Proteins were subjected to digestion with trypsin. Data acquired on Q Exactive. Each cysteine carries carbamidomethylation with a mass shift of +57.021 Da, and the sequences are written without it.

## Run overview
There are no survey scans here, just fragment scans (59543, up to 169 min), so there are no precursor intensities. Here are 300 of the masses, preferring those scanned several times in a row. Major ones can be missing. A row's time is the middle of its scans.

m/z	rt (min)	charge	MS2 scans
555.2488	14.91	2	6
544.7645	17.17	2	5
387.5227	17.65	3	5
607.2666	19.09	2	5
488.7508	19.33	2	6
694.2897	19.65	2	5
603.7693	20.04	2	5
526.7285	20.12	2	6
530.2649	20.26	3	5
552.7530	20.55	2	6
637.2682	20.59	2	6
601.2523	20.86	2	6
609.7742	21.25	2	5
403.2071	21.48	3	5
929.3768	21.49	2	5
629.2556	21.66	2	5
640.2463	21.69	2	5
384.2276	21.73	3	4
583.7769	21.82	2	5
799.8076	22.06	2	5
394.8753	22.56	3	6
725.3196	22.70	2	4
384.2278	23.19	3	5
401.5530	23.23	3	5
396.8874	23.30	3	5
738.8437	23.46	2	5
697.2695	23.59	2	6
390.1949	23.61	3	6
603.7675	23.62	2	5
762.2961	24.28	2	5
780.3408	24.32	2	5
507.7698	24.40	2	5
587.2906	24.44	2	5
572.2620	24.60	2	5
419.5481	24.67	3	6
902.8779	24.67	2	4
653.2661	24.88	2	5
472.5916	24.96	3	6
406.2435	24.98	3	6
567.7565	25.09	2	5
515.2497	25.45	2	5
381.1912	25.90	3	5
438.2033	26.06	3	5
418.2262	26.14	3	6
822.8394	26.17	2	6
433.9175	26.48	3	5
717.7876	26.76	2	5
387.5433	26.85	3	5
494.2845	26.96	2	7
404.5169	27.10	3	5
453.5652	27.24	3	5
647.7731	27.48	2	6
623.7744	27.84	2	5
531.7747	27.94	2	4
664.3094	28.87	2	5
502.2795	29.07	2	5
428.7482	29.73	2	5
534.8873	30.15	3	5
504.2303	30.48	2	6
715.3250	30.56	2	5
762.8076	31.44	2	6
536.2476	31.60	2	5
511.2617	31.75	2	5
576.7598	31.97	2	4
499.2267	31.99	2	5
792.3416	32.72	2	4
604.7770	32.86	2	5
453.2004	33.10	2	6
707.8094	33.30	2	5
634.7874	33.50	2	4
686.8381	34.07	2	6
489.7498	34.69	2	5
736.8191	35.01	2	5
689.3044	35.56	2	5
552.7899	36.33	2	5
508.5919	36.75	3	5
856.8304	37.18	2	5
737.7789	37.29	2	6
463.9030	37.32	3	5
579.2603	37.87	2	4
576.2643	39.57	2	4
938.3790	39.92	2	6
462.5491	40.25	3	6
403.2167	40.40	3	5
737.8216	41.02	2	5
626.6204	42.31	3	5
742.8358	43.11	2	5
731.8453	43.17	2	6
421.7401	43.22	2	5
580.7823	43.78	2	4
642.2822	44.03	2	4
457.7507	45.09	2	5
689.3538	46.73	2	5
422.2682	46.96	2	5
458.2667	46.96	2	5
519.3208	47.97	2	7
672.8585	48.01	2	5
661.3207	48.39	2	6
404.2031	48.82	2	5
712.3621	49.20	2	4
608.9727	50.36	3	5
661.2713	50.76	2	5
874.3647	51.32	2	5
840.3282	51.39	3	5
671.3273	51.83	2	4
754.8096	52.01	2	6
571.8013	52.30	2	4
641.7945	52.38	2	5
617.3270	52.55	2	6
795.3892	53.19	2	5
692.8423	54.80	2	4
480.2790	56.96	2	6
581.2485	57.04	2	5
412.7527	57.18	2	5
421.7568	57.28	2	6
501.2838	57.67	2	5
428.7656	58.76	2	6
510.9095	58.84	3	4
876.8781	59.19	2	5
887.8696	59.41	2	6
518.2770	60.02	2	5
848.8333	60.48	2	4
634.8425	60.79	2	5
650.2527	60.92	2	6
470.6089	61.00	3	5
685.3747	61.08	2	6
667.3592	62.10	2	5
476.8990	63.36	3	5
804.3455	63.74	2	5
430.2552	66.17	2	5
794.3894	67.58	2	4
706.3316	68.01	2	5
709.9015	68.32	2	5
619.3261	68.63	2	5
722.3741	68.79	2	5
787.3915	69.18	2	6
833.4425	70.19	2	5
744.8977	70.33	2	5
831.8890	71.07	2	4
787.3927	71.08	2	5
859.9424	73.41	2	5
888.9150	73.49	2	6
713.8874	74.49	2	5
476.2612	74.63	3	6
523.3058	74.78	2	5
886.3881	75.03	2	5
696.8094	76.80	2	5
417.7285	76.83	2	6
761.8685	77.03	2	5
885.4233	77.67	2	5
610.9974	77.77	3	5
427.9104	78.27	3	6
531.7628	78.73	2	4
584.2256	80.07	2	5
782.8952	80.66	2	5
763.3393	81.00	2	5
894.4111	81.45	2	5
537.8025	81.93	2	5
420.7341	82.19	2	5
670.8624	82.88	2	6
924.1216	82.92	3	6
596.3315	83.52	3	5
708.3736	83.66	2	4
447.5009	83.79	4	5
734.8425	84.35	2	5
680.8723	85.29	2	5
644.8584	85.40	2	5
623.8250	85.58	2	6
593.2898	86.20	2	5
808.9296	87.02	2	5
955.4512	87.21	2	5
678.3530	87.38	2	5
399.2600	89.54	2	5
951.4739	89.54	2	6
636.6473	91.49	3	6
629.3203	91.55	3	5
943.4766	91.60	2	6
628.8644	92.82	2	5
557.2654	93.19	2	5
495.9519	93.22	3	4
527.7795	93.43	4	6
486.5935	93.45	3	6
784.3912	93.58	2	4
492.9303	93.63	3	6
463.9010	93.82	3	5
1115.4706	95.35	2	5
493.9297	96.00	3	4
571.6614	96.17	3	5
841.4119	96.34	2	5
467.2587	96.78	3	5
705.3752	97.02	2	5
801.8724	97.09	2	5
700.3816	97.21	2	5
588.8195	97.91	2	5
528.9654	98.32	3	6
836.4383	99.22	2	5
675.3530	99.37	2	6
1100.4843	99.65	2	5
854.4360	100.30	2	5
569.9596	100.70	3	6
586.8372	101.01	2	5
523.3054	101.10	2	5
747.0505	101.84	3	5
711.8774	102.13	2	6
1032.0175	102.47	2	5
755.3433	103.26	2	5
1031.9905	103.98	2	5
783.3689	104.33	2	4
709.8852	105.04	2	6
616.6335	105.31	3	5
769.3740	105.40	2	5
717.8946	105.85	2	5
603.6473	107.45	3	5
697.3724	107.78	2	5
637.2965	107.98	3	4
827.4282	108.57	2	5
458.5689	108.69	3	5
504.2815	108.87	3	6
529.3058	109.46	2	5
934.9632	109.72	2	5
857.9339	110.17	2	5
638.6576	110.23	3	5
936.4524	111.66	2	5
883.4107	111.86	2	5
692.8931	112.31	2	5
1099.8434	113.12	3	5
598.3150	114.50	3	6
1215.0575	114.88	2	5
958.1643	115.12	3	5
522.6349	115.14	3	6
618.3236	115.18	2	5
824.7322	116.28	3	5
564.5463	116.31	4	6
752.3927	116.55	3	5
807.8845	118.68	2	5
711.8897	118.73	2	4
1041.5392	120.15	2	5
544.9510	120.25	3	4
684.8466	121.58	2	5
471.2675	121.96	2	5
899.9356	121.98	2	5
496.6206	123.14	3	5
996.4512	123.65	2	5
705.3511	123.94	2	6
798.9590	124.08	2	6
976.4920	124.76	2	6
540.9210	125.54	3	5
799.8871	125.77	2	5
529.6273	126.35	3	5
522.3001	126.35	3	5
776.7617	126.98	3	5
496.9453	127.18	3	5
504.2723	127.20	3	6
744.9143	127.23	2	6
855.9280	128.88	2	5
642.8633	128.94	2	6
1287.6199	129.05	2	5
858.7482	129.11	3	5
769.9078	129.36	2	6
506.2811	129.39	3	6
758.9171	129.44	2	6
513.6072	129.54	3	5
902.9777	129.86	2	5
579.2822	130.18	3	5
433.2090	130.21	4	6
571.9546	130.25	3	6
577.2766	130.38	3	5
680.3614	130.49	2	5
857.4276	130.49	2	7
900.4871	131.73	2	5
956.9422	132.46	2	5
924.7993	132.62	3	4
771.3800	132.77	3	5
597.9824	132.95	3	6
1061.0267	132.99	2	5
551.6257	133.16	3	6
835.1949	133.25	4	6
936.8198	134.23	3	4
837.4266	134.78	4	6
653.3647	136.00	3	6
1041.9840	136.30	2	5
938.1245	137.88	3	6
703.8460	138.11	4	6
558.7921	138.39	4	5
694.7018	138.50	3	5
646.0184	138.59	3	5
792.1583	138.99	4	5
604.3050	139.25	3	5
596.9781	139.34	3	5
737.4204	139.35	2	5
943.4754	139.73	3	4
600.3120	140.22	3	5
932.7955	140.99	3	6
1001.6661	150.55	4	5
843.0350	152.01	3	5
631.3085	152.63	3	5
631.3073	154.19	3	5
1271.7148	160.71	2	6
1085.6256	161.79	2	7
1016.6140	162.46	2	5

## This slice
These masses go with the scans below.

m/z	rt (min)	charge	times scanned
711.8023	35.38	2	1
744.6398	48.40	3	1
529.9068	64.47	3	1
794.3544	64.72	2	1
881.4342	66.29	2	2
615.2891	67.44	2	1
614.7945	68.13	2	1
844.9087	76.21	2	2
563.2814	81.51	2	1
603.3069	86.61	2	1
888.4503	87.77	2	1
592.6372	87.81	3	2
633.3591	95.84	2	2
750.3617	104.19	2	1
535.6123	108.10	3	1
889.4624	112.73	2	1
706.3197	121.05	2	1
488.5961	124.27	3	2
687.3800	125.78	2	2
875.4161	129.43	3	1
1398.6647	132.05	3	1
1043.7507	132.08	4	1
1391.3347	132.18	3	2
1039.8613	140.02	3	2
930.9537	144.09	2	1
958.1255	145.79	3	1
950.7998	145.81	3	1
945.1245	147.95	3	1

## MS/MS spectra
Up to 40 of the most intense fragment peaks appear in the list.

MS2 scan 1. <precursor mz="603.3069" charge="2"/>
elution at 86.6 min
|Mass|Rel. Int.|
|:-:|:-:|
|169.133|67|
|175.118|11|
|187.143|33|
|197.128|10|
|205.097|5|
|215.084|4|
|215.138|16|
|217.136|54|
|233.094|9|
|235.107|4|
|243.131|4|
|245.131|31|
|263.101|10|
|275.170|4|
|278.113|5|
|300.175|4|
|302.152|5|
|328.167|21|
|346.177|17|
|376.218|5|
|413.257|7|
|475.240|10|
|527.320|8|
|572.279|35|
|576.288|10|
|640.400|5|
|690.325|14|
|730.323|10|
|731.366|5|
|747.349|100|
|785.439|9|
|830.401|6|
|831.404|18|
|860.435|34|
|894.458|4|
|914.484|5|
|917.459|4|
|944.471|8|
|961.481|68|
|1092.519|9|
Peak labels: [(747.349, "y7"), (961.481, "y9"), (217.136, "a2"), (860.435, "y8"), (187.143, "int TI-CO"), (245.131, "b2"), (328.167, "b3-H2O"), (346.177, "b3"), (215.138, "int TI"), (690.325, "y6"), (175.118, "y1"), (197.128, "int TI-H2O"), (475.240, "y4"), (576.288, "y5"), (730.323, "y7-NH3"), (233.094, "int MT"), (1092.519, "y10"), (731.366, "b7"), (215.084, "int MT-H2O")]
Rank 1: LMTIGNTGGWR (confidence 0.99)

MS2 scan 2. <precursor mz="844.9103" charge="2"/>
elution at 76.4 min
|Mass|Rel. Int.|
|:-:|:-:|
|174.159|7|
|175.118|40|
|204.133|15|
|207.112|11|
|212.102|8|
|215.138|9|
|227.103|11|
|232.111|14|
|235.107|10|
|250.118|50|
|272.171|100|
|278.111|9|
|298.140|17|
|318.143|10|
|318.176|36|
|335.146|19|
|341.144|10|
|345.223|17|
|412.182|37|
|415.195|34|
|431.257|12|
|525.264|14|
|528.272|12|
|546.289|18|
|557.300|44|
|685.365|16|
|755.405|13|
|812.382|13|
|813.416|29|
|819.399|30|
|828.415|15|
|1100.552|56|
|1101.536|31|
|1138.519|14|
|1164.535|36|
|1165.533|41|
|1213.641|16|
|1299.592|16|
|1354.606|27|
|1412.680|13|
Peak labels: [(557.300, "y5"), (1165.533, "y10 M+1"), (175.118, "y1"), (412.182, "b5"), (1164.535, "y10"), (813.416, "y7"), (298.140, "int PEA"), (345.223, "y3"), (685.365, "y6"), (525.264, "b6"), (341.144, "b4"), (212.102, "b3")]
Rank 1: GGPEAIGM(+15.99)FQQPDAVR (confidence 0.99)

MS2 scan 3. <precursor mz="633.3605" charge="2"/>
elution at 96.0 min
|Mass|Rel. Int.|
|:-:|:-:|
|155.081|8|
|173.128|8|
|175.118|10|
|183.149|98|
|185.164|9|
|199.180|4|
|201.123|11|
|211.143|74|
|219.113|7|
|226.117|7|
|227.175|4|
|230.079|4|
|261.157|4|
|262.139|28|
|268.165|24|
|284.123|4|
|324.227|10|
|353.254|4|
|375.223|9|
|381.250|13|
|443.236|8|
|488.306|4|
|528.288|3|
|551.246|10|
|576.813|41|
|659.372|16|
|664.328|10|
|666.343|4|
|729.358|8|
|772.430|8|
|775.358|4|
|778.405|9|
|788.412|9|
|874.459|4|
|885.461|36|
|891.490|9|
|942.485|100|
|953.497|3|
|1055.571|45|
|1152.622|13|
Peak labels: [(942.485, "y9"), (183.149, "a2"), (211.143, "b2"), (1055.571, "y10"), (576.813, "y11++"), (885.461, "y8"), (262.139, "y2"), (268.165, "int PLG"), (659.372, "y6"), (1152.622, "y11"), (381.250, "b4"), (324.227, "b3"), (788.412, "y7"), (375.223, "y3"), (778.405, "b8"), (891.490, "b9"), (443.236, "y8++"), (155.081, "int GP"), (353.254, "a4"), (284.123, "int GPE"), (227.175, "int LL"), (199.180, "int LL-CO"), (874.459, "b9-NH3"), (488.306, "y4"), (528.288, "y10++")]
Rank 1: LPLGPEGNLLDK (confidence 0.99)

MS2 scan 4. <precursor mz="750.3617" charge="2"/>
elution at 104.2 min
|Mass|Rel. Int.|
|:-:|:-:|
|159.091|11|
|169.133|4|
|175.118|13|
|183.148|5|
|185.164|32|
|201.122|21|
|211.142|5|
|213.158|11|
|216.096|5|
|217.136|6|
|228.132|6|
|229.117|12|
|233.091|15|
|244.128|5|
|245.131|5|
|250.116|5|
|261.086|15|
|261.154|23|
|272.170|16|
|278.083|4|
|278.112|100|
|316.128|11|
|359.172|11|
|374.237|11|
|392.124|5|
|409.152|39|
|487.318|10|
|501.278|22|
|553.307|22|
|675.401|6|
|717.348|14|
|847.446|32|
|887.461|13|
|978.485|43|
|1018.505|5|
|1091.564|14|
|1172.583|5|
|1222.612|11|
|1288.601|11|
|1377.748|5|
Peak labels: [(278.112, "b2"), (978.485, "y9"), (409.152, "b3"), (847.446, "y8"), (261.154, "y2"), (201.122, "int SL"), (261.086, "b2-NH3"), (1091.564, "y10"), (359.172, "int NML"), (1222.612, "y11"), (374.237, "y3"), (487.318, "y4"), (675.401, "y6"), (217.136, "int ML-CO"), (228.132, "int IN"), (392.124, "b3-NH3"), (245.131, "int ML"), (250.116, "a2"), (244.128, "y2-NH3")]
Rank 1: YNMLMGDTSLINK (confidence 0.99)

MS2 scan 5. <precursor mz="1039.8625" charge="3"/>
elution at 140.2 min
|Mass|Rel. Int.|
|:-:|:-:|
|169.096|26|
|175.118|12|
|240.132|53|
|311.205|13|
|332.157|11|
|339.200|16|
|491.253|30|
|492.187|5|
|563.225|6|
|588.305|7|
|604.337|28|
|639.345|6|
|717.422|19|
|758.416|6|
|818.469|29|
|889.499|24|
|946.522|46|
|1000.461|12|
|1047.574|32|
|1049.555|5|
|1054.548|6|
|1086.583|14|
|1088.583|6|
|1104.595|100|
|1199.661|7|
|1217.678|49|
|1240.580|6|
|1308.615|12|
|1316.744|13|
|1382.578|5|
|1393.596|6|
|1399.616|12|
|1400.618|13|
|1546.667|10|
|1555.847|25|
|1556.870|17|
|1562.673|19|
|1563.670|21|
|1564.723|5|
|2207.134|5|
Peak labels: [(240.132, "int PAA"), (491.253, "y4"), (604.337, "y5"), (1563.670, "b16 M+1"), (717.422, "y6"), (1562.673, "b16"), (339.200, "int PAAV"), (1400.618, "b15 M+1"), (1399.616, "b15"), (175.118, "y1"), (1000.461, "b11"), (332.157, "int YPA"), (639.345, "b8-H2O"), (563.225, "int PAACY"), (1049.555, "y21-H2O++"), (492.187, "int ACYP"), (1382.578, "b15-NH3")]
Rank 1: GTIGGSLANNDPAACYPAAVLGTGAVIITNTR at M+2 (confidence 0.45); or GTIGGSLANN(+0.98)DPAACYPAAVLGTGAVIITNTR at M+1 (confidence 0.10); or GTIGGSLAN(+0.98)NDPAACYPAAVLGTGAVIITNTR at M+1 (confidence 0.05)
A deamidated peptide is hard to tell from a heavier isotope of the unmodified one.

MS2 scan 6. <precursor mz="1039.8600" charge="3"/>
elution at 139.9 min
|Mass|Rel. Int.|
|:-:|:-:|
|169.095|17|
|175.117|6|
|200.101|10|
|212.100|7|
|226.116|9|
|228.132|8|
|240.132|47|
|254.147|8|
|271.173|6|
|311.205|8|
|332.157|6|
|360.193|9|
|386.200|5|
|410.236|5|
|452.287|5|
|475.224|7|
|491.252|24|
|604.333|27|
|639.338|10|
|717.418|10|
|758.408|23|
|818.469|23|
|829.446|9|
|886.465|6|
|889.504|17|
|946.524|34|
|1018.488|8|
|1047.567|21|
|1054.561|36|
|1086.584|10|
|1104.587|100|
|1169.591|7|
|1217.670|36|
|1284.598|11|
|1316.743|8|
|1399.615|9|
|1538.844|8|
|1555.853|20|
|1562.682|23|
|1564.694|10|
Peak labels: [(604.333, "y5"), (491.252, "y4"), (1562.682, "b16"), (639.338, "b8-H2O"), (717.418, "y6"), (1399.615, "b15"), (254.147, "b3-H2O"), (175.117, "y1"), (386.200, "b5")]
Rank 1: GTIGGSLANNDPAACYPAAVLGTGAVIITNTR at M+2 (confidence 0.30); or GTIGGSLANN(+0.98)DPAACYPAAVLGTGAVIITNTR at M+1 (confidence 0.15); or GTIGGSLAN(+0.98)NDPAACYPAAVLGTGAVIITNTR at M+1 (confidence 0.10)
A deamidated peptide is hard to tell from a heavier isotope of the unmodified one.

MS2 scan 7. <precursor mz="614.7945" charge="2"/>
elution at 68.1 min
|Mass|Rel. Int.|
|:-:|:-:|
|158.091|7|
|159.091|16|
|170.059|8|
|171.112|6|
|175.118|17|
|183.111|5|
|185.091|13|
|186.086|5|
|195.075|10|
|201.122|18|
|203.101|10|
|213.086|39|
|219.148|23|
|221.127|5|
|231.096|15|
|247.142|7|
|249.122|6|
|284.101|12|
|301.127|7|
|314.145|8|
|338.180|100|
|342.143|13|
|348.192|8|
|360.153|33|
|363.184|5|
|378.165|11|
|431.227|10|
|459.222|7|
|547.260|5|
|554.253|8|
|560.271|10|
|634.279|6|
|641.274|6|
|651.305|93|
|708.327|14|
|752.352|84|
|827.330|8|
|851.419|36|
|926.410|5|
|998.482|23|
Peak labels: [(338.180, "y2"), (651.305, "y5"), (752.352, "y6"), (213.086, "b2-H2O"), (851.419, "y7"), (360.153, "b3-H2O"), (998.482, "y8"), (219.148, "int FV-CO"), (201.122, "int VT"), (175.118, "y1"), (231.096, "b2"), (378.165, "b3"), (203.101, "a2"), (560.271, "b5-H2O"), (348.192, "int TFV"), (554.253, "y4"), (158.091, "y1-NH3"), (247.142, "int FV"), (459.222, "b4-H2O"), (634.279, "y5-NH3"), (249.122, "int TF"), (183.111, "int VT-H2O"), (221.127, "int TF-CO")]
Rank 1: ETFVTPTDYR (confidence 0.99)

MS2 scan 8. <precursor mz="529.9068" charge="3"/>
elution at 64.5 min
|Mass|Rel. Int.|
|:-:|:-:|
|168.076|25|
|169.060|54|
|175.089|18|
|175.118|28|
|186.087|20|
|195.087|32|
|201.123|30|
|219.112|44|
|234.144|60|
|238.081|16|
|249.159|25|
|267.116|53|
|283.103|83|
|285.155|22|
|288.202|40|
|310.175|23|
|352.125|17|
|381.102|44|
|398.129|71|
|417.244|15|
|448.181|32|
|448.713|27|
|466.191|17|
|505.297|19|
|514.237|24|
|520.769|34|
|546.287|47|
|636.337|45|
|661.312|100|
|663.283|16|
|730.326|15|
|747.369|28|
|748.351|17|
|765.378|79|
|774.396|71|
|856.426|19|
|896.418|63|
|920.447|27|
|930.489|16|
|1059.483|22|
Peak labels: [(283.103, "b3-H2O"), (765.378, "y6"), (398.129, "b4-H2O"), (896.418, "y7"), (234.144, "y2"), (169.060, "b2-H2O"), (636.337, "y5"), (747.369, "y6-H2O"), (448.713, "y7++"), (1059.483, "y8"), (505.297, "y4"), (748.351, "y6-NH3")]
Rank 1: EGNDLYMEMKE(+14.02)SK (confidence 0.65); or EGNDLYMEMK(+14.02)ESK (confidence 0.25)
These differ only in where the modification sits.

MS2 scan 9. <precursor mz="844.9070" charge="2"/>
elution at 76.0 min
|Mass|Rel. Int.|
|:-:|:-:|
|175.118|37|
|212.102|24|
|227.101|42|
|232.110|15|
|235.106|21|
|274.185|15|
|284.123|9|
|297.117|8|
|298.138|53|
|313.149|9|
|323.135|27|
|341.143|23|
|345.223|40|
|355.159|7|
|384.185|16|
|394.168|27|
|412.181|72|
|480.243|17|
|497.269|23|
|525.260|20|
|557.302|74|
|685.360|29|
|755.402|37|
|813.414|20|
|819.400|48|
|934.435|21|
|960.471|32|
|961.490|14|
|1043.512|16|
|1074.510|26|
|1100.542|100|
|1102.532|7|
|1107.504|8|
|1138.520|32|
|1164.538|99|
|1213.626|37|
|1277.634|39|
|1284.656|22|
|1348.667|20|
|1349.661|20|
The same precursor as scan 2 and at about the same time. The peaks in common include scan 2's b5, b6, y1, y3, y5, y6, y7 and y10.
Peak labels: [(1100.542, "y10-CH4SO"), (1164.538, "y10"), (557.302, "y5"), (412.181, "b5"), (298.138, "int PEA"), (227.101, "int PE"), (345.223, "y3"), (1277.634, "y11"), (175.118, "y1"), (1213.626, "y11-CH4SO"), (960.471, "y8"), (685.360, "y6"), (323.135, "b4-H2O"), (394.168, "b5-H2O"), (212.102, "b3"), (497.269, "a6"), (341.143, "b4"), (1284.656, "y12-CH4SO"), (1349.661, "y12 M+1"), (1348.667, "y12"), (525.260, "b6"), (813.414, "y7"), (384.185, "a5"), (274.185, "y2"), (313.149, "a4"), (284.123, "int GPE"), (1107.504, "y9"), (355.159, "int GPEA")]
Rank 1: GGPEAIGM(+15.99)FQQPDAVR (confidence 0.99)

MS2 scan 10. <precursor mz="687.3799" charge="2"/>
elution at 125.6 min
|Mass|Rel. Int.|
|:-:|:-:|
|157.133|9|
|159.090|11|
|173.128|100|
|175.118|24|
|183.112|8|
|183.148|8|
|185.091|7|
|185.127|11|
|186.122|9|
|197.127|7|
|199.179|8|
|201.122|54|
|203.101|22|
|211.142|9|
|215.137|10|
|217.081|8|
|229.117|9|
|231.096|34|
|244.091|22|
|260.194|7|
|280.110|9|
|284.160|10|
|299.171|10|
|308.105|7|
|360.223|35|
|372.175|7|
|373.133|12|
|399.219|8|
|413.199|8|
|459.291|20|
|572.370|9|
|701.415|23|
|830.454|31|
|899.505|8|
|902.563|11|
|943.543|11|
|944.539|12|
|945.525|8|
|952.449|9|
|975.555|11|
Peak labels: [(173.128, "a2"), (201.122, "b2"), (360.223, "y3"), (231.096, "int TE"), (830.454, "y7"), (701.415, "y6"), (203.101, "int TE-CO"), (459.291, "y4"), (944.539, "y8 M+1"), (943.543, "y8"), (215.137, "int LT"), (284.160, "b3-H2O"), (572.370, "y5"), (413.199, "b4-H2O"), (183.112, "b2-H2O"), (372.175, "int ELE"), (197.127, "int LT-H2O")]
Rank 1: SLTELEELVNVK (confidence 0.99)

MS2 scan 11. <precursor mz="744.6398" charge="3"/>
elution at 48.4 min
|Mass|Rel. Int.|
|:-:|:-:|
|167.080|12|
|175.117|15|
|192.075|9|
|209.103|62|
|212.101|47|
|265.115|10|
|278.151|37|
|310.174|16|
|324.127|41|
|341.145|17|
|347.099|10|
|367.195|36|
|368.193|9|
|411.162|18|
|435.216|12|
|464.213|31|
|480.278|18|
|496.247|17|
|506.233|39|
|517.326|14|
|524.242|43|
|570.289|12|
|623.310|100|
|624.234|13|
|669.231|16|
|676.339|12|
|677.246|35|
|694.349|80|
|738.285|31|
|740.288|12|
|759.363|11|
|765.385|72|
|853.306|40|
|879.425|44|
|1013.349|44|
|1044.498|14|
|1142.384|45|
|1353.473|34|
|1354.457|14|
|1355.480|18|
Peak labels: [(623.310, "b6"), (694.349, "b7"), (765.385, "b8"), (209.103, "b2"), (212.101, "int NP"), (1142.384, "y9"), (879.425, "b9"), (1013.349, "y8"), (524.242, "b5"), (324.127, "b3"), (853.306, "y7"), (506.233, "b5-H2O"), (278.151, "y2"), (677.246, "y11++"), (1353.473, "y11"), (464.213, "y4"), (738.285, "y6"), (411.162, "b4"), (496.247, "a5"), (341.145, "int PNE"), (624.234, "y5"), (676.339, "b7-H2O"), (347.099, "int CGE")]
Rank 1: AHDSLVAANPNECDNCGEMK (confidence 0.99)

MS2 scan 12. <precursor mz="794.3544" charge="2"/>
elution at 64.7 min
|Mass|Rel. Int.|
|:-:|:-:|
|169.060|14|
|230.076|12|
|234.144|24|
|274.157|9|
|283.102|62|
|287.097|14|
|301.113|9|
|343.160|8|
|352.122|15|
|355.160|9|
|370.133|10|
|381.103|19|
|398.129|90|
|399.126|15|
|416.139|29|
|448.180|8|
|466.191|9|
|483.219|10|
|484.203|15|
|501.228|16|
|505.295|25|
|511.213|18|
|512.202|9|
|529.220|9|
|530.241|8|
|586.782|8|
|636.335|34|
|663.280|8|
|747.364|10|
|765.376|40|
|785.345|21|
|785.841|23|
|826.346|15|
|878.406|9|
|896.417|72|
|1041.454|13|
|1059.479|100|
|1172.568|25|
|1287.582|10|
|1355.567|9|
Peak labels: [(1059.479, "y8"), (398.129, "b4-H2O"), (896.417, "y7"), (283.102, "b3-H2O"), (765.376, "y6"), (636.335, "y5"), (416.139, "b4"), (505.295, "y4"), (1172.568, "y9"), (234.144, "y2"), (785.841, "precursor-NH3++"), (785.345, "precursor-H2O++"), (511.213, "b5-H2O"), (501.228, "a5"), (169.060, "b2-H2O"), (287.097, "int GND"), (230.076, "int ND"), (747.364, "y6-H2O"), (1287.582, "y10"), (301.113, "b3"), (529.220, "b5"), (878.406, "y7-H2O"), (530.241, "y8++"), (586.782, "y9++"), (343.160, "int NDL")]
Rank 1: EGNDLYMEMKE(+14.02)SK (confidence 0.65); or EGNDLYMEMK(+14.02)ESK (confidence 0.25)
These differ only in where the modification sits.

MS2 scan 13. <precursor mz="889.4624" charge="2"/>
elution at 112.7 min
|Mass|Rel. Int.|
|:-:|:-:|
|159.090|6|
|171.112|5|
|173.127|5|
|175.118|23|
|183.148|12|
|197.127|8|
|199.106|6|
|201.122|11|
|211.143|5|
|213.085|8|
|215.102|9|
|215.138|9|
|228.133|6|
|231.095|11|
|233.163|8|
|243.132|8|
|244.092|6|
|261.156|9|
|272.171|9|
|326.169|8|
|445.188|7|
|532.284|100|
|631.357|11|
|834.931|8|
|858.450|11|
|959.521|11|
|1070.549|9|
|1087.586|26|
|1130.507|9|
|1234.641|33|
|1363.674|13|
Peak labels: [(532.284, "y4"), (1234.641, "y10"), (1087.586, "y9"), (175.118, "y1"), (1363.674, "y11"), (231.095, "int TE"), (631.357, "y5"), (959.521, "y8"), (201.122, "int VT"), (215.102, "b2"), (1130.507, "b10-NH3"), (1070.549, "y9-NH3"), (272.171, "y2"), (197.127, "int VP"), (213.085, "int TE-H2O"), (445.188, "int DVTE"), (228.133, "int NL"), (173.127, "int VT-CO")]
Rank 1: VDVTEFQTNLVPYPR (confidence 0.99)

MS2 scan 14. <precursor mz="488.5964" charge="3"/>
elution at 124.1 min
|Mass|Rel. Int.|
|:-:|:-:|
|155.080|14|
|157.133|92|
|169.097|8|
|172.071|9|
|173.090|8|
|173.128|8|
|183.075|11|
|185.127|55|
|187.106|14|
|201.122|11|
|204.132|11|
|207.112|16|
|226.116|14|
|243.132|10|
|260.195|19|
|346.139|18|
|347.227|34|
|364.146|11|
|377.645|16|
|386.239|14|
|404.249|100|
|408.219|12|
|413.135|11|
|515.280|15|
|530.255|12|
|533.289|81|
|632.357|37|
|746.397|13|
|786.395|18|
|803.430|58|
Peak labels: [(404.249, "y4"), (157.133, "a2"), (533.289, "y5"), (185.127, "b2"), (632.357, "y6"), (347.227, "y3"), (260.195, "y2"), (786.395, "y8-NH3"), (346.139, "int ESF-H2O"), (515.280, "y5-H2O"), (386.239, "y4-H2O"), (746.397, "y7"), (530.255, "b5-H2O"), (364.146, "int ESF"), (201.122, "int SL"), (243.132, "int LE"), (172.071, "int GN"), (173.128, "int SL-CO")]
Rank 1: ALESFLGNVEGSLK (confidence 0.99)

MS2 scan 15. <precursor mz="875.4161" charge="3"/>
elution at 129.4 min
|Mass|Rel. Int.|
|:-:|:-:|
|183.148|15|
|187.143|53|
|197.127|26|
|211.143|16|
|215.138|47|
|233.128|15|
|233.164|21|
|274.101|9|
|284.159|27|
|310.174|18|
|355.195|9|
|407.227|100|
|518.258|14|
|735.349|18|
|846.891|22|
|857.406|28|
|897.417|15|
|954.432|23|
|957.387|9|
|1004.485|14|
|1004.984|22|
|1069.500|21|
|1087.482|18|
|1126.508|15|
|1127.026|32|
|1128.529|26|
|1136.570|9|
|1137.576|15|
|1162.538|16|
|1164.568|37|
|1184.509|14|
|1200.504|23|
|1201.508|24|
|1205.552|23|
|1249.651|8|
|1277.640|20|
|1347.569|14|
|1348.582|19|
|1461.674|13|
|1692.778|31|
Peak labels: none made
Rank 1: unidentified

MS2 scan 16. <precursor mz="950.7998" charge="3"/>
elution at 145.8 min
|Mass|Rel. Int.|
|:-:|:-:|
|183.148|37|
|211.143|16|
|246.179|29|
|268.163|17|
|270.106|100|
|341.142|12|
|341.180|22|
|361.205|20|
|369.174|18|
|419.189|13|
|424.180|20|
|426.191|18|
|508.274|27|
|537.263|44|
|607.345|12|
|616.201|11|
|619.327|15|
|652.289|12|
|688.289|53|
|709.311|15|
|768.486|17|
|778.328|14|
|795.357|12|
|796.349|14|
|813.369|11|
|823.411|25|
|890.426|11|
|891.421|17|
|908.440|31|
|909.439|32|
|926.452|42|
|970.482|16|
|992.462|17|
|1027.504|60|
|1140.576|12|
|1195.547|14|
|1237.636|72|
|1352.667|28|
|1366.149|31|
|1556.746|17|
Peak labels: [(270.106, "int PGD"), (1237.636, "y11"), (1027.504, "y9"), (537.263, "b5-NH3"), (926.452, "b9"), (183.148, "int LP-CO"), (909.439, "b9-H2O M+1"), (908.440, "b9-H2O"), (246.179, "y2"), (1352.667, "y12"), (508.274, "y4"), (823.411, "y7"), (361.205, "y3"), (424.180, "b4-NH3"), (369.174, "int PGDV"), (268.163, "int LPG"), (1556.746, "y14"), (211.143, "int LP"), (970.482, "y8"), (709.311, "b7-NH3"), (619.327, "y11++"), (1195.547, "b12"), (796.349, "b8-NH3"), (419.189, "int DVGF"), (795.357, "b8-H2O"), (607.345, "y5"), (1140.576, "y10"), (652.289, "b6-NH3"), (813.369, "b8")]
Rank 1: QPTNLDGSLPGDVGFDPLGFSEVFDVK (confidence 0.99)

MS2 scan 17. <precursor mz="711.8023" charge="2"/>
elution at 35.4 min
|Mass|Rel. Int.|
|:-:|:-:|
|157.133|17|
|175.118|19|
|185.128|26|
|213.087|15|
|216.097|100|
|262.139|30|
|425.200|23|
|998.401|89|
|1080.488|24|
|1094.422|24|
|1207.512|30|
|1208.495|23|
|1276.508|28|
Peak labels: [(216.097, "b2"), (998.401, "b9"), (1207.512, "y10"), (262.139, "y2"), (1094.422, "y9"), (425.200, "y3")]
Rank 1: SQIENTTSDYDK with a sodium ion in place of a proton (+21.982 Da) (unlocalised) (confidence 0.40)

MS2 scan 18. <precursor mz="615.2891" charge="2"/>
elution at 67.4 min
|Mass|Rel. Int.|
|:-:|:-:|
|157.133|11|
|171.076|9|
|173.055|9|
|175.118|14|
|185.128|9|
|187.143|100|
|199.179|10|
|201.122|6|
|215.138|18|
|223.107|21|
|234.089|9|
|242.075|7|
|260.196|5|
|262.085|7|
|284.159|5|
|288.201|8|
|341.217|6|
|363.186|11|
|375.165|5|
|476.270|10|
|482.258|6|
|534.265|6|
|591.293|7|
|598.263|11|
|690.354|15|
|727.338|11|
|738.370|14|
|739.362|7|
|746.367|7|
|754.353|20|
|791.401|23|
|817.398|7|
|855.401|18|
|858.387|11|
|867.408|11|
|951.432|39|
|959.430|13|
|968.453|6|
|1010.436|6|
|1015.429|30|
Peak labels: [(187.143, "a2"), (951.432, "y8-CH4SO"), (1015.429, "y8"), (791.401, "y7-CH4SO"), (754.353, "y6"), (215.138, "b2"), (855.401, "y7"), (690.354, "y6-CH4SO"), (175.118, "y1"), (598.263, "y4"), (534.265, "y4-CH4SO"), (375.165, "b3")]
Rank 1: TICTGVEM(+15.99)FR (confidence 0.98)

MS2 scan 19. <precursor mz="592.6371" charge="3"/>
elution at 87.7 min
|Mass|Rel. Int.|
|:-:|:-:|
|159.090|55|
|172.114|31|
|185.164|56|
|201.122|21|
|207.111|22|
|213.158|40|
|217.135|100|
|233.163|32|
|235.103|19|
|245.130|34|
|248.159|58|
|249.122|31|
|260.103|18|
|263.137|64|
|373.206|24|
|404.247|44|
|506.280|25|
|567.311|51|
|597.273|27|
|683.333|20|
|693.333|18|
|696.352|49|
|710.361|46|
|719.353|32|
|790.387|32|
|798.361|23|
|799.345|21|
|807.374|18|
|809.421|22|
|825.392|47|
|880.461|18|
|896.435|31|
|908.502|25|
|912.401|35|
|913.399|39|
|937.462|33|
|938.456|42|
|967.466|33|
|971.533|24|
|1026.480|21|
Peak labels: [(248.159, "y2"), (159.090, "Imm-W"), (567.311, "y5"), (696.352, "y6"), (825.392, "y7"), (710.361, "b6"), (404.247, "y4"), (967.466, "y9"), (896.435, "y8"), (597.273, "b5"), (809.421, "b7"), (880.461, "b8"), (807.374, "y7-H2O")]
Rank 1: WTTHALVAAEEYGVTK (confidence 0.99)

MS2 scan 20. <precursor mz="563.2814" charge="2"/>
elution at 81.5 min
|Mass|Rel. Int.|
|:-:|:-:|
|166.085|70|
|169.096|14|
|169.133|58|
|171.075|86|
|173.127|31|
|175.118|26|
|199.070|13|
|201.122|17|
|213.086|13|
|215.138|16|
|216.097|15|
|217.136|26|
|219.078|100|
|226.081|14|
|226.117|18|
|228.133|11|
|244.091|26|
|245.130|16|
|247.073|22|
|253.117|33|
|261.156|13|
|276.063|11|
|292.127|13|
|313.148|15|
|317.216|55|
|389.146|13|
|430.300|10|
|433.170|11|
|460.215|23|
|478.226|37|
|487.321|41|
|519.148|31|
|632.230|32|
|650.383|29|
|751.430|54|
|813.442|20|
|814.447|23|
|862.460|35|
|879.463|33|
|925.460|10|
Peak labels: [(219.078, "a2"), (317.216, "y3"), (751.430, "y7"), (487.321, "y5"), (862.460, "y8-NH3"), (650.383, "y6"), (247.073, "b2"), (228.133, "int GIG"), (430.300, "y4")]
Rank 1: DMQTYGIGLK (confidence 0.99)

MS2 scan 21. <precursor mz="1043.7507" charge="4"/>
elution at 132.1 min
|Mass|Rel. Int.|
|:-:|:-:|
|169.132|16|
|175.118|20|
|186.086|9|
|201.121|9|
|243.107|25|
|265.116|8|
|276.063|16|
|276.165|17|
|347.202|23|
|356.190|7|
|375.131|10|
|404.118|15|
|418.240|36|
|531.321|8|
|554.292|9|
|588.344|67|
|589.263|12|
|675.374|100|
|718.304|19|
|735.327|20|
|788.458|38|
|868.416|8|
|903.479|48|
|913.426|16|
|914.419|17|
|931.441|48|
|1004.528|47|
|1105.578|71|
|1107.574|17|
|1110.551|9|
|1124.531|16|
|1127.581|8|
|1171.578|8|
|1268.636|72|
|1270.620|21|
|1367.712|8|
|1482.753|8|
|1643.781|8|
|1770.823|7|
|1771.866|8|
Peak labels: [(675.374, "y7"), (1268.636, "y12"), (1105.578, "y11"), (588.344, "y6"), (931.441, "b9"), (903.479, "y9"), (1004.528, "y10"), (788.458, "y8"), (418.240, "y4"), (243.107, "b3"), (347.202, "y3"), (175.118, "y1"), (735.327, "b7"), (718.304, "b7-NH3"), (276.165, "y2"), (914.419, "b9-NH3"), (276.063, "int CD"), (913.426, "b9-H2O"), (404.118, "int GACD"), (589.263, "b6-NH3"), (375.131, "int CDV"), (186.086, "b2"), (554.292, "int PVATNA"), (1110.551, "b11-NH3"), (201.121, "int IS"), (1367.712, "y13"), (531.321, "y5"), (265.116, "int YT"), (356.190, "b4"), (1770.823, "y17")]
Rank 1: ANGISYEPVPVATNAEGQQQYLAGACDVYTTDISGLAATR (confidence 0.99)

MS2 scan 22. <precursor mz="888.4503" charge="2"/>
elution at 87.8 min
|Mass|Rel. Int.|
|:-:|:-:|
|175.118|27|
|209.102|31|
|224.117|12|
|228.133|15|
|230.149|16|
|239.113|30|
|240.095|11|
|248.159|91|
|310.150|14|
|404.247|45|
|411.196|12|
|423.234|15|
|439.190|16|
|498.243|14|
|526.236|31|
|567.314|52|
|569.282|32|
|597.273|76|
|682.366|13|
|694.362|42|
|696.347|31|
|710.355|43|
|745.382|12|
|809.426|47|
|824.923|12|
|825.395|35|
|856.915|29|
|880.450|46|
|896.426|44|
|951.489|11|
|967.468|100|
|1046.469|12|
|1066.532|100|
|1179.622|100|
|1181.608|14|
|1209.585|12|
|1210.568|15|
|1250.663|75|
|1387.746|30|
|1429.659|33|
Same neutral mass as scan 19, at another charge and at about the same time. Recurring here: that scan's b8, y2, y4, y5, y6, y7, y8 and y9.
Peak labels: [(1179.622, "y11"), (967.468, "y9"), (1066.532, "y10"), (248.159, "y2"), (597.273, "b5"), (1250.663, "y12"), (567.314, "y5"), (809.426, "b7"), (880.450, "b8"), (404.247, "y4"), (896.426, "y8"), (710.355, "b6"), (694.362, "y13++"), (825.395, "y7"), (1429.659, "b13"), (569.282, "a5"), (526.236, "b4"), (696.347, "y6"), (209.102, "int HA"), (239.113, "int TH"), (230.149, "y2-H2O"), (423.234, "int THAL"), (498.243, "a4"), (310.150, "int THA"), (682.366, "a6"), (1209.585, "b11"), (411.196, "int TTHA"), (951.489, "b9")]
Rank 1: WTTHALVAAEEYGVTK (confidence 0.99)

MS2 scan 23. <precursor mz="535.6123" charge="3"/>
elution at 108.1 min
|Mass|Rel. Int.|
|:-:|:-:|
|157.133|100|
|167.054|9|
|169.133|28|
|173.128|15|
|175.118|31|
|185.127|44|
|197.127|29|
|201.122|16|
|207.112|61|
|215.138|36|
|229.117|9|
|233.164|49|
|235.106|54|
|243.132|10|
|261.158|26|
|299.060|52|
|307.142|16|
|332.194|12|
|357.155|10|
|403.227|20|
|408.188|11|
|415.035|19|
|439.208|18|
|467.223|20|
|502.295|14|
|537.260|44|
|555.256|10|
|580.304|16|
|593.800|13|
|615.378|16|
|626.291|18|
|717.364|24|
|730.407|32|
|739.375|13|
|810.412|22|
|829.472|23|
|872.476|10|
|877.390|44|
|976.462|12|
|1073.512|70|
Peak labels: [(157.133, "a2"), (1073.512, "y8"), (207.112, "int SF-CO"), (235.106, "int SF"), (233.164, "int FL-CO"), (185.127, "b2"), (537.260, "y8++"), (877.390, "y6"), (175.118, "y1"), (197.127, "int PV"), (169.133, "int PV-CO"), (261.158, "int FL"), (717.364, "y5"), (467.223, "y3"), (201.122, "int LS"), (580.304, "y4"), (173.128, "int LS-CO"), (593.800, "y9++"), (976.462, "y7"), (357.155, "int PVC")]
Rank 1: ALSFLPVCHIYER (confidence 0.99)

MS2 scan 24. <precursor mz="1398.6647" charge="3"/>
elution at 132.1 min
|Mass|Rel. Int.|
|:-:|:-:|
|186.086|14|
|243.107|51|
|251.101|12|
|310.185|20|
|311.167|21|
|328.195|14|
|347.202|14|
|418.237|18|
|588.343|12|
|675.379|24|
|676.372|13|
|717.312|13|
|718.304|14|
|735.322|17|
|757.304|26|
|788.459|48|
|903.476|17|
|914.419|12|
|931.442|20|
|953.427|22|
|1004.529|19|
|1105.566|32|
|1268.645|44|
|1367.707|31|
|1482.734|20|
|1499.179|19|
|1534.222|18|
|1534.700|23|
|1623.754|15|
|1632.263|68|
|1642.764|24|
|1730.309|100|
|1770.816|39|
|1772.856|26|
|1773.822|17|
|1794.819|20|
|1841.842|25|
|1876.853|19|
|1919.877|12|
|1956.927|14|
Relative to scan 21, the neutral mass is about 22.00 Da heavier. Shared peaks include scan 21's y7, y8, y9, y10, y11, y12, y13 and y17.
Peak labels: [(1730.309, "y33++"), (1632.263, "y31++"), (243.107, "b3"), (788.459, "y8"), (1268.645, "y12"), (1770.816, "y17"), (1105.566, "y11"), (1367.707, "y13"), (1841.842, "y18"), (1642.764, "y15"), (675.379, "y7"), (931.442, "b9"), (1482.734, "y14"), (1794.819, "y34++"), (1004.529, "y10"), (418.237, "y4"), (735.322, "b7"), (903.476, "y9"), (1623.754, "y31-NH3++"), (186.086, "b2"), (718.304, "b7-NH3"), (347.202, "y3"), (717.312, "b7-H2O"), (251.101, "int SY"), (588.343, "y6"), (1919.877, "y36++"), (914.419, "b9-NH3")]
Rank 1: ANGISYEPVPVATNAEGQQQYLAGACDVYTTDISGLAATR, carrying a sodium ion in place of a proton (+21.982 Da) at an undetermined site (confidence 0.90)

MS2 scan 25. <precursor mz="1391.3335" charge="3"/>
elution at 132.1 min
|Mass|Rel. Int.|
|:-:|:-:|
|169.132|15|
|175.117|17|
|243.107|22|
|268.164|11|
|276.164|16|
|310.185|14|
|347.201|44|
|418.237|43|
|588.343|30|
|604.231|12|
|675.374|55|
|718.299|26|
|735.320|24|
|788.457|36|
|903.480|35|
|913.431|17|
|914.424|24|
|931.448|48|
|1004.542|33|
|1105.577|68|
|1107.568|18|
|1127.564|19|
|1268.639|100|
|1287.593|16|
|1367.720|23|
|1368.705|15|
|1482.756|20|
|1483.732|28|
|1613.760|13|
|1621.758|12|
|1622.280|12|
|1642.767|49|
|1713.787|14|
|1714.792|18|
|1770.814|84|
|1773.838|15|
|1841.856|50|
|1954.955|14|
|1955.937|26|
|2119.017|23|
Same neutral mass as scan 21, in a different charge state and at about the same time. Shared peaks include that scan's y7, y8, y9, y10, y11, y12, y13 and y17.
Peak labels: [(1268.639, "y12"), (1770.814, "y17"), (1105.577, "y11"), (675.374, "y7"), (1841.856, "y18"), (1642.767, "y15"), (931.448, "b9"), (347.201, "y3"), (418.237, "y4"), (788.457, "y8"), (903.480, "y9"), (1004.542, "y10"), (588.343, "y6"), (718.299, "b7-NH3"), (735.320, "b7"), (914.424, "b9-NH3"), (1367.720, "y13"), (243.107, "b3"), (1482.756, "y14"), (1127.564, "b11"), (1714.792, "y16 M+1"), (175.117, "y1"), (913.431, "b9-H2O"), (276.164, "y2"), (1713.787, "y16"), (1954.955, "y19"), (1613.760, "b16"), (268.164, "int PVA")]
Rank 1: ANGISYEPVPVATNAEGQQQYLAGACDVYTTDISGLAATR (confidence 0.99)

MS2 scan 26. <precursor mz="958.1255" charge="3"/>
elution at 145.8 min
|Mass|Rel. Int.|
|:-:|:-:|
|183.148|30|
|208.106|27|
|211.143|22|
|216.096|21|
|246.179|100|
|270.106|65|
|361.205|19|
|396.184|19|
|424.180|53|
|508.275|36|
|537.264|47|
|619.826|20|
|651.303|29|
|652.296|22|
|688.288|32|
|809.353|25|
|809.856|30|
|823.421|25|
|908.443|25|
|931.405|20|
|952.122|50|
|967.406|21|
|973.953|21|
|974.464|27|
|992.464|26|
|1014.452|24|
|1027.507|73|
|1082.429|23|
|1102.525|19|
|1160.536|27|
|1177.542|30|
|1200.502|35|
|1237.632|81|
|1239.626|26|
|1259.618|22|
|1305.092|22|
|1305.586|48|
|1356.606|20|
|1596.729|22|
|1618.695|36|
Peak labels: [(246.179, "y2"), (1237.632, "y11"), (1027.507, "y9"), (424.180, "b4-NH3"), (952.122, "precursor-H2O+++"), (537.264, "b5-NH3"), (1618.695, "b16-NH3"), (508.275, "y4"), (1200.502, "b12-NH3"), (183.148, "int LP-CO"), (651.303, "b6-H2O"), (208.106, "b2-H2O"), (908.443, "b9-H2O"), (823.421, "y7"), (652.296, "b6-NH3"), (211.143, "int LP"), (216.096, "int TN"), (973.953, "y18++"), (1356.606, "b14-NH3"), (361.205, "y3"), (1102.525, "y21++")]
Rank 1: QPTNLDGSLPGDVGFDPLGFSEVFDVK with a sodium ion in place of a proton (+21.982 Da); the site is not settled (confidence 0.40)

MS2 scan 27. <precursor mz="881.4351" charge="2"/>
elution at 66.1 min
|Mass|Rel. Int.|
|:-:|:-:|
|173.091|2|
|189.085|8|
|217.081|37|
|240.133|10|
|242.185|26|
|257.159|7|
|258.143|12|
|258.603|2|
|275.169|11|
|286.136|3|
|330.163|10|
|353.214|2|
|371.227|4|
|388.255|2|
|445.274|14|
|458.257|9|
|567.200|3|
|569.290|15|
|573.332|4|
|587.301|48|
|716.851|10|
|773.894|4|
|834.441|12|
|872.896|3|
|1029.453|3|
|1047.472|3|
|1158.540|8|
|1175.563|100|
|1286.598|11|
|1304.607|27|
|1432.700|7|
Peak labels: none made
Rank 1: no peptide assigned

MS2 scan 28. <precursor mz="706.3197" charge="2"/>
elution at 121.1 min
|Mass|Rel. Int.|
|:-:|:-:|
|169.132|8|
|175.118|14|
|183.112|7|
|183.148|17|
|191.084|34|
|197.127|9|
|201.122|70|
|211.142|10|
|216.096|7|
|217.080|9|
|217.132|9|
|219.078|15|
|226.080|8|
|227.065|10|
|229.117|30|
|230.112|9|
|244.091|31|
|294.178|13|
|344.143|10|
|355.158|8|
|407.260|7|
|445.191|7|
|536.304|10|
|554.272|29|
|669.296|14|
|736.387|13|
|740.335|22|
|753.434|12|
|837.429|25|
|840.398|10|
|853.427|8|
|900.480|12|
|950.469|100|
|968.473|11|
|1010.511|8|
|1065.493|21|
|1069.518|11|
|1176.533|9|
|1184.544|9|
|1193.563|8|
Peak labels: [(950.469, "y8"), (191.084, "a2"), (244.091, "int QD"), (554.272, "y4"), (740.335, "y6"), (1065.493, "y9"), (183.148, "int PI-CO"), (219.078, "b2"), (669.296, "y5"), (175.118, "y1"), (211.142, "int PI"), (1176.533, "y10-NH3"), (1193.563, "y10"), (853.427, "y7"), (216.096, "int QD-CO")]
Rank 1: SMQDPIADMFTR (confidence 0.99)

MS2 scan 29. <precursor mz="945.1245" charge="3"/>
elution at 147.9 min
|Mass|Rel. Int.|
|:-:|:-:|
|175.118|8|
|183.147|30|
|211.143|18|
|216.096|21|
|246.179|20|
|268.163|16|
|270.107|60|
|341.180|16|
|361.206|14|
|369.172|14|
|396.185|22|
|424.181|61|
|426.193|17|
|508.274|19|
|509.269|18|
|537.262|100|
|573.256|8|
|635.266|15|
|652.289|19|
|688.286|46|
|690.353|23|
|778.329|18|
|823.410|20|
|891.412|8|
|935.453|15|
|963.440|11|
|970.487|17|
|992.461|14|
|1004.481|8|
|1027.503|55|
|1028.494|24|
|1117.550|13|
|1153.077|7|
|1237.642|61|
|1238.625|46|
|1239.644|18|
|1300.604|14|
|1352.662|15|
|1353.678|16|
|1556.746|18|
Against scan 16, this peptide measures about 17.03 Da lighter. Shared peaks include that scan's y3, y4, y7, y8, y9, y11, y12 and y14.
Peak labels: [(537.262, "b5"), (1237.642, "y11"), (424.181, "b4"), (270.107, "int PGD"), (1027.503, "y9"), (183.147, "int LP-CO"), (396.185, "a4"), (216.096, "int TN"), (823.410, "y7"), (246.179, "y2"), (652.289, "b6"), (508.274, "y4"), (211.143, "int LP"), (1556.746, "y14"), (778.329, "b8-H2O"), (509.269, "a5"), (970.487, "y8"), (426.193, "int PGDVG"), (268.163, "int LPG"), (635.266, "b6-NH3"), (1352.662, "y12"), (361.206, "y3"), (369.172, "int PGDV"), (891.412, "b9-H2O")]
Rank 1: (-17.03)-QPTNLDGSLPGDVGFDPLGFSEVFDVK (confidence 0.90)

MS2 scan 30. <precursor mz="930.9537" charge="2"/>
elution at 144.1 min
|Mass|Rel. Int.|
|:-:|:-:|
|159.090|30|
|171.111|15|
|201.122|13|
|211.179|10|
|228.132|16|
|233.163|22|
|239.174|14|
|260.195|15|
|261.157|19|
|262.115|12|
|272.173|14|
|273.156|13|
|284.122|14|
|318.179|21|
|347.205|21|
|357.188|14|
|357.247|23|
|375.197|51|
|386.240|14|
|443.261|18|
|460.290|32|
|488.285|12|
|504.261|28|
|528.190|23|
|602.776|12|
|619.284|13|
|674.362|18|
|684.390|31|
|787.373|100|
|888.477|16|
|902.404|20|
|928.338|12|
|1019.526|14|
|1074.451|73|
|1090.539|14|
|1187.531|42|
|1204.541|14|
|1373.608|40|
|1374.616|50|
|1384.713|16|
Peak labels: [(787.373, "y7"), (1074.451, "y10"), (375.197, "b4"), (1374.616, "y12 M+1"), (1187.531, "y11"), (1373.608, "y12"), (460.290, "a5"), (159.090, "Imm-W"), (504.261, "y4"), (528.190, "int PADED"), (233.163, "int LF-CO"), (318.179, "b3"), (347.205, "a4"), (902.404, "y8"), (261.157, "int LF"), (674.362, "b6"), (171.111, "b2"), (260.195, "y2"), (284.122, "int DPA"), (357.188, "b4-H2O"), (619.284, "y5"), (488.285, "b5")]
Rank 1: GLFGIWLGDDPADEDLK (confidence 0.99)

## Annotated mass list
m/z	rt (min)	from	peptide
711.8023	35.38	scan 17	SQIENTTSDYDK plus a sodium ion in place of a proton (+21.982 Da), site not determined (only a guess)
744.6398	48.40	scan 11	AHDSLVAANPNECDNCGEMK
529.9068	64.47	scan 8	EGNDLYMEMKE(+14.02)SK (site uncertain)
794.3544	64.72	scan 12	EGNDLYMEMKE(+14.02)SK (site uncertain)
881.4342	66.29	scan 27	no label
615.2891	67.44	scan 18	TICTGVEM(+15.99)FR
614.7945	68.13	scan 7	ETFVTPTDYR
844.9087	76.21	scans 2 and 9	GGPEAIGM(+15.99)FQQPDAVR
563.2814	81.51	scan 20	DMQTYGIGLK
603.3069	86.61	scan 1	LMTIGNTGGWR
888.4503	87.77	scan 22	WTTHALVAAEEYGVTK
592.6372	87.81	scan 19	WTTHALVAAEEYGVTK
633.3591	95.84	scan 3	LPLGPEGNLLDK
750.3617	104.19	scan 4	YNMLMGDTSLINK
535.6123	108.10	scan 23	ALSFLPVCHIYER
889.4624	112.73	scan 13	VDVTEFQTNLVPYPR
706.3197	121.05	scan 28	SMQDPIADMFTR
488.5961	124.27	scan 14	ALESFLGNVEGSLK
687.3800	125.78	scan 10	SLTELEELVNVK
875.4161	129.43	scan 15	no label
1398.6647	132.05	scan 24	ANGISYEPVPVATNAEGQQQYLAGACDVYTTDISGLAATR, carrying a sodium ion in place of a proton (+21.982 Da) at an undetermined site
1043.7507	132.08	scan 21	ANGISYEPVPVATNAEGQQQYLAGACDVYTTDISGLAATR
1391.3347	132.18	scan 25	ANGISYEPVPVATNAEGQQQYLAGACDVYTTDISGLAATR
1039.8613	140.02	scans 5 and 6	GTIGGSLANNDPAACYPAAVLGTGAVIITNTR at M+2 (only a guess)
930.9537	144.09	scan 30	GLFGIWLGDDPADEDLK
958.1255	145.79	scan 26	QPTNLDGSLPGDVGFDPLGFSEVFDVK and a sodium ion in place of a proton (+21.982 Da), position not fixed by the fragments (only a guess)
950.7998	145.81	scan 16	QPTNLDGSLPGDVGFDPLGFSEVFDVK
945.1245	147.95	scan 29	(-17.03)-QPTNLDGSLPGDVGFDPLGFSEVFDVK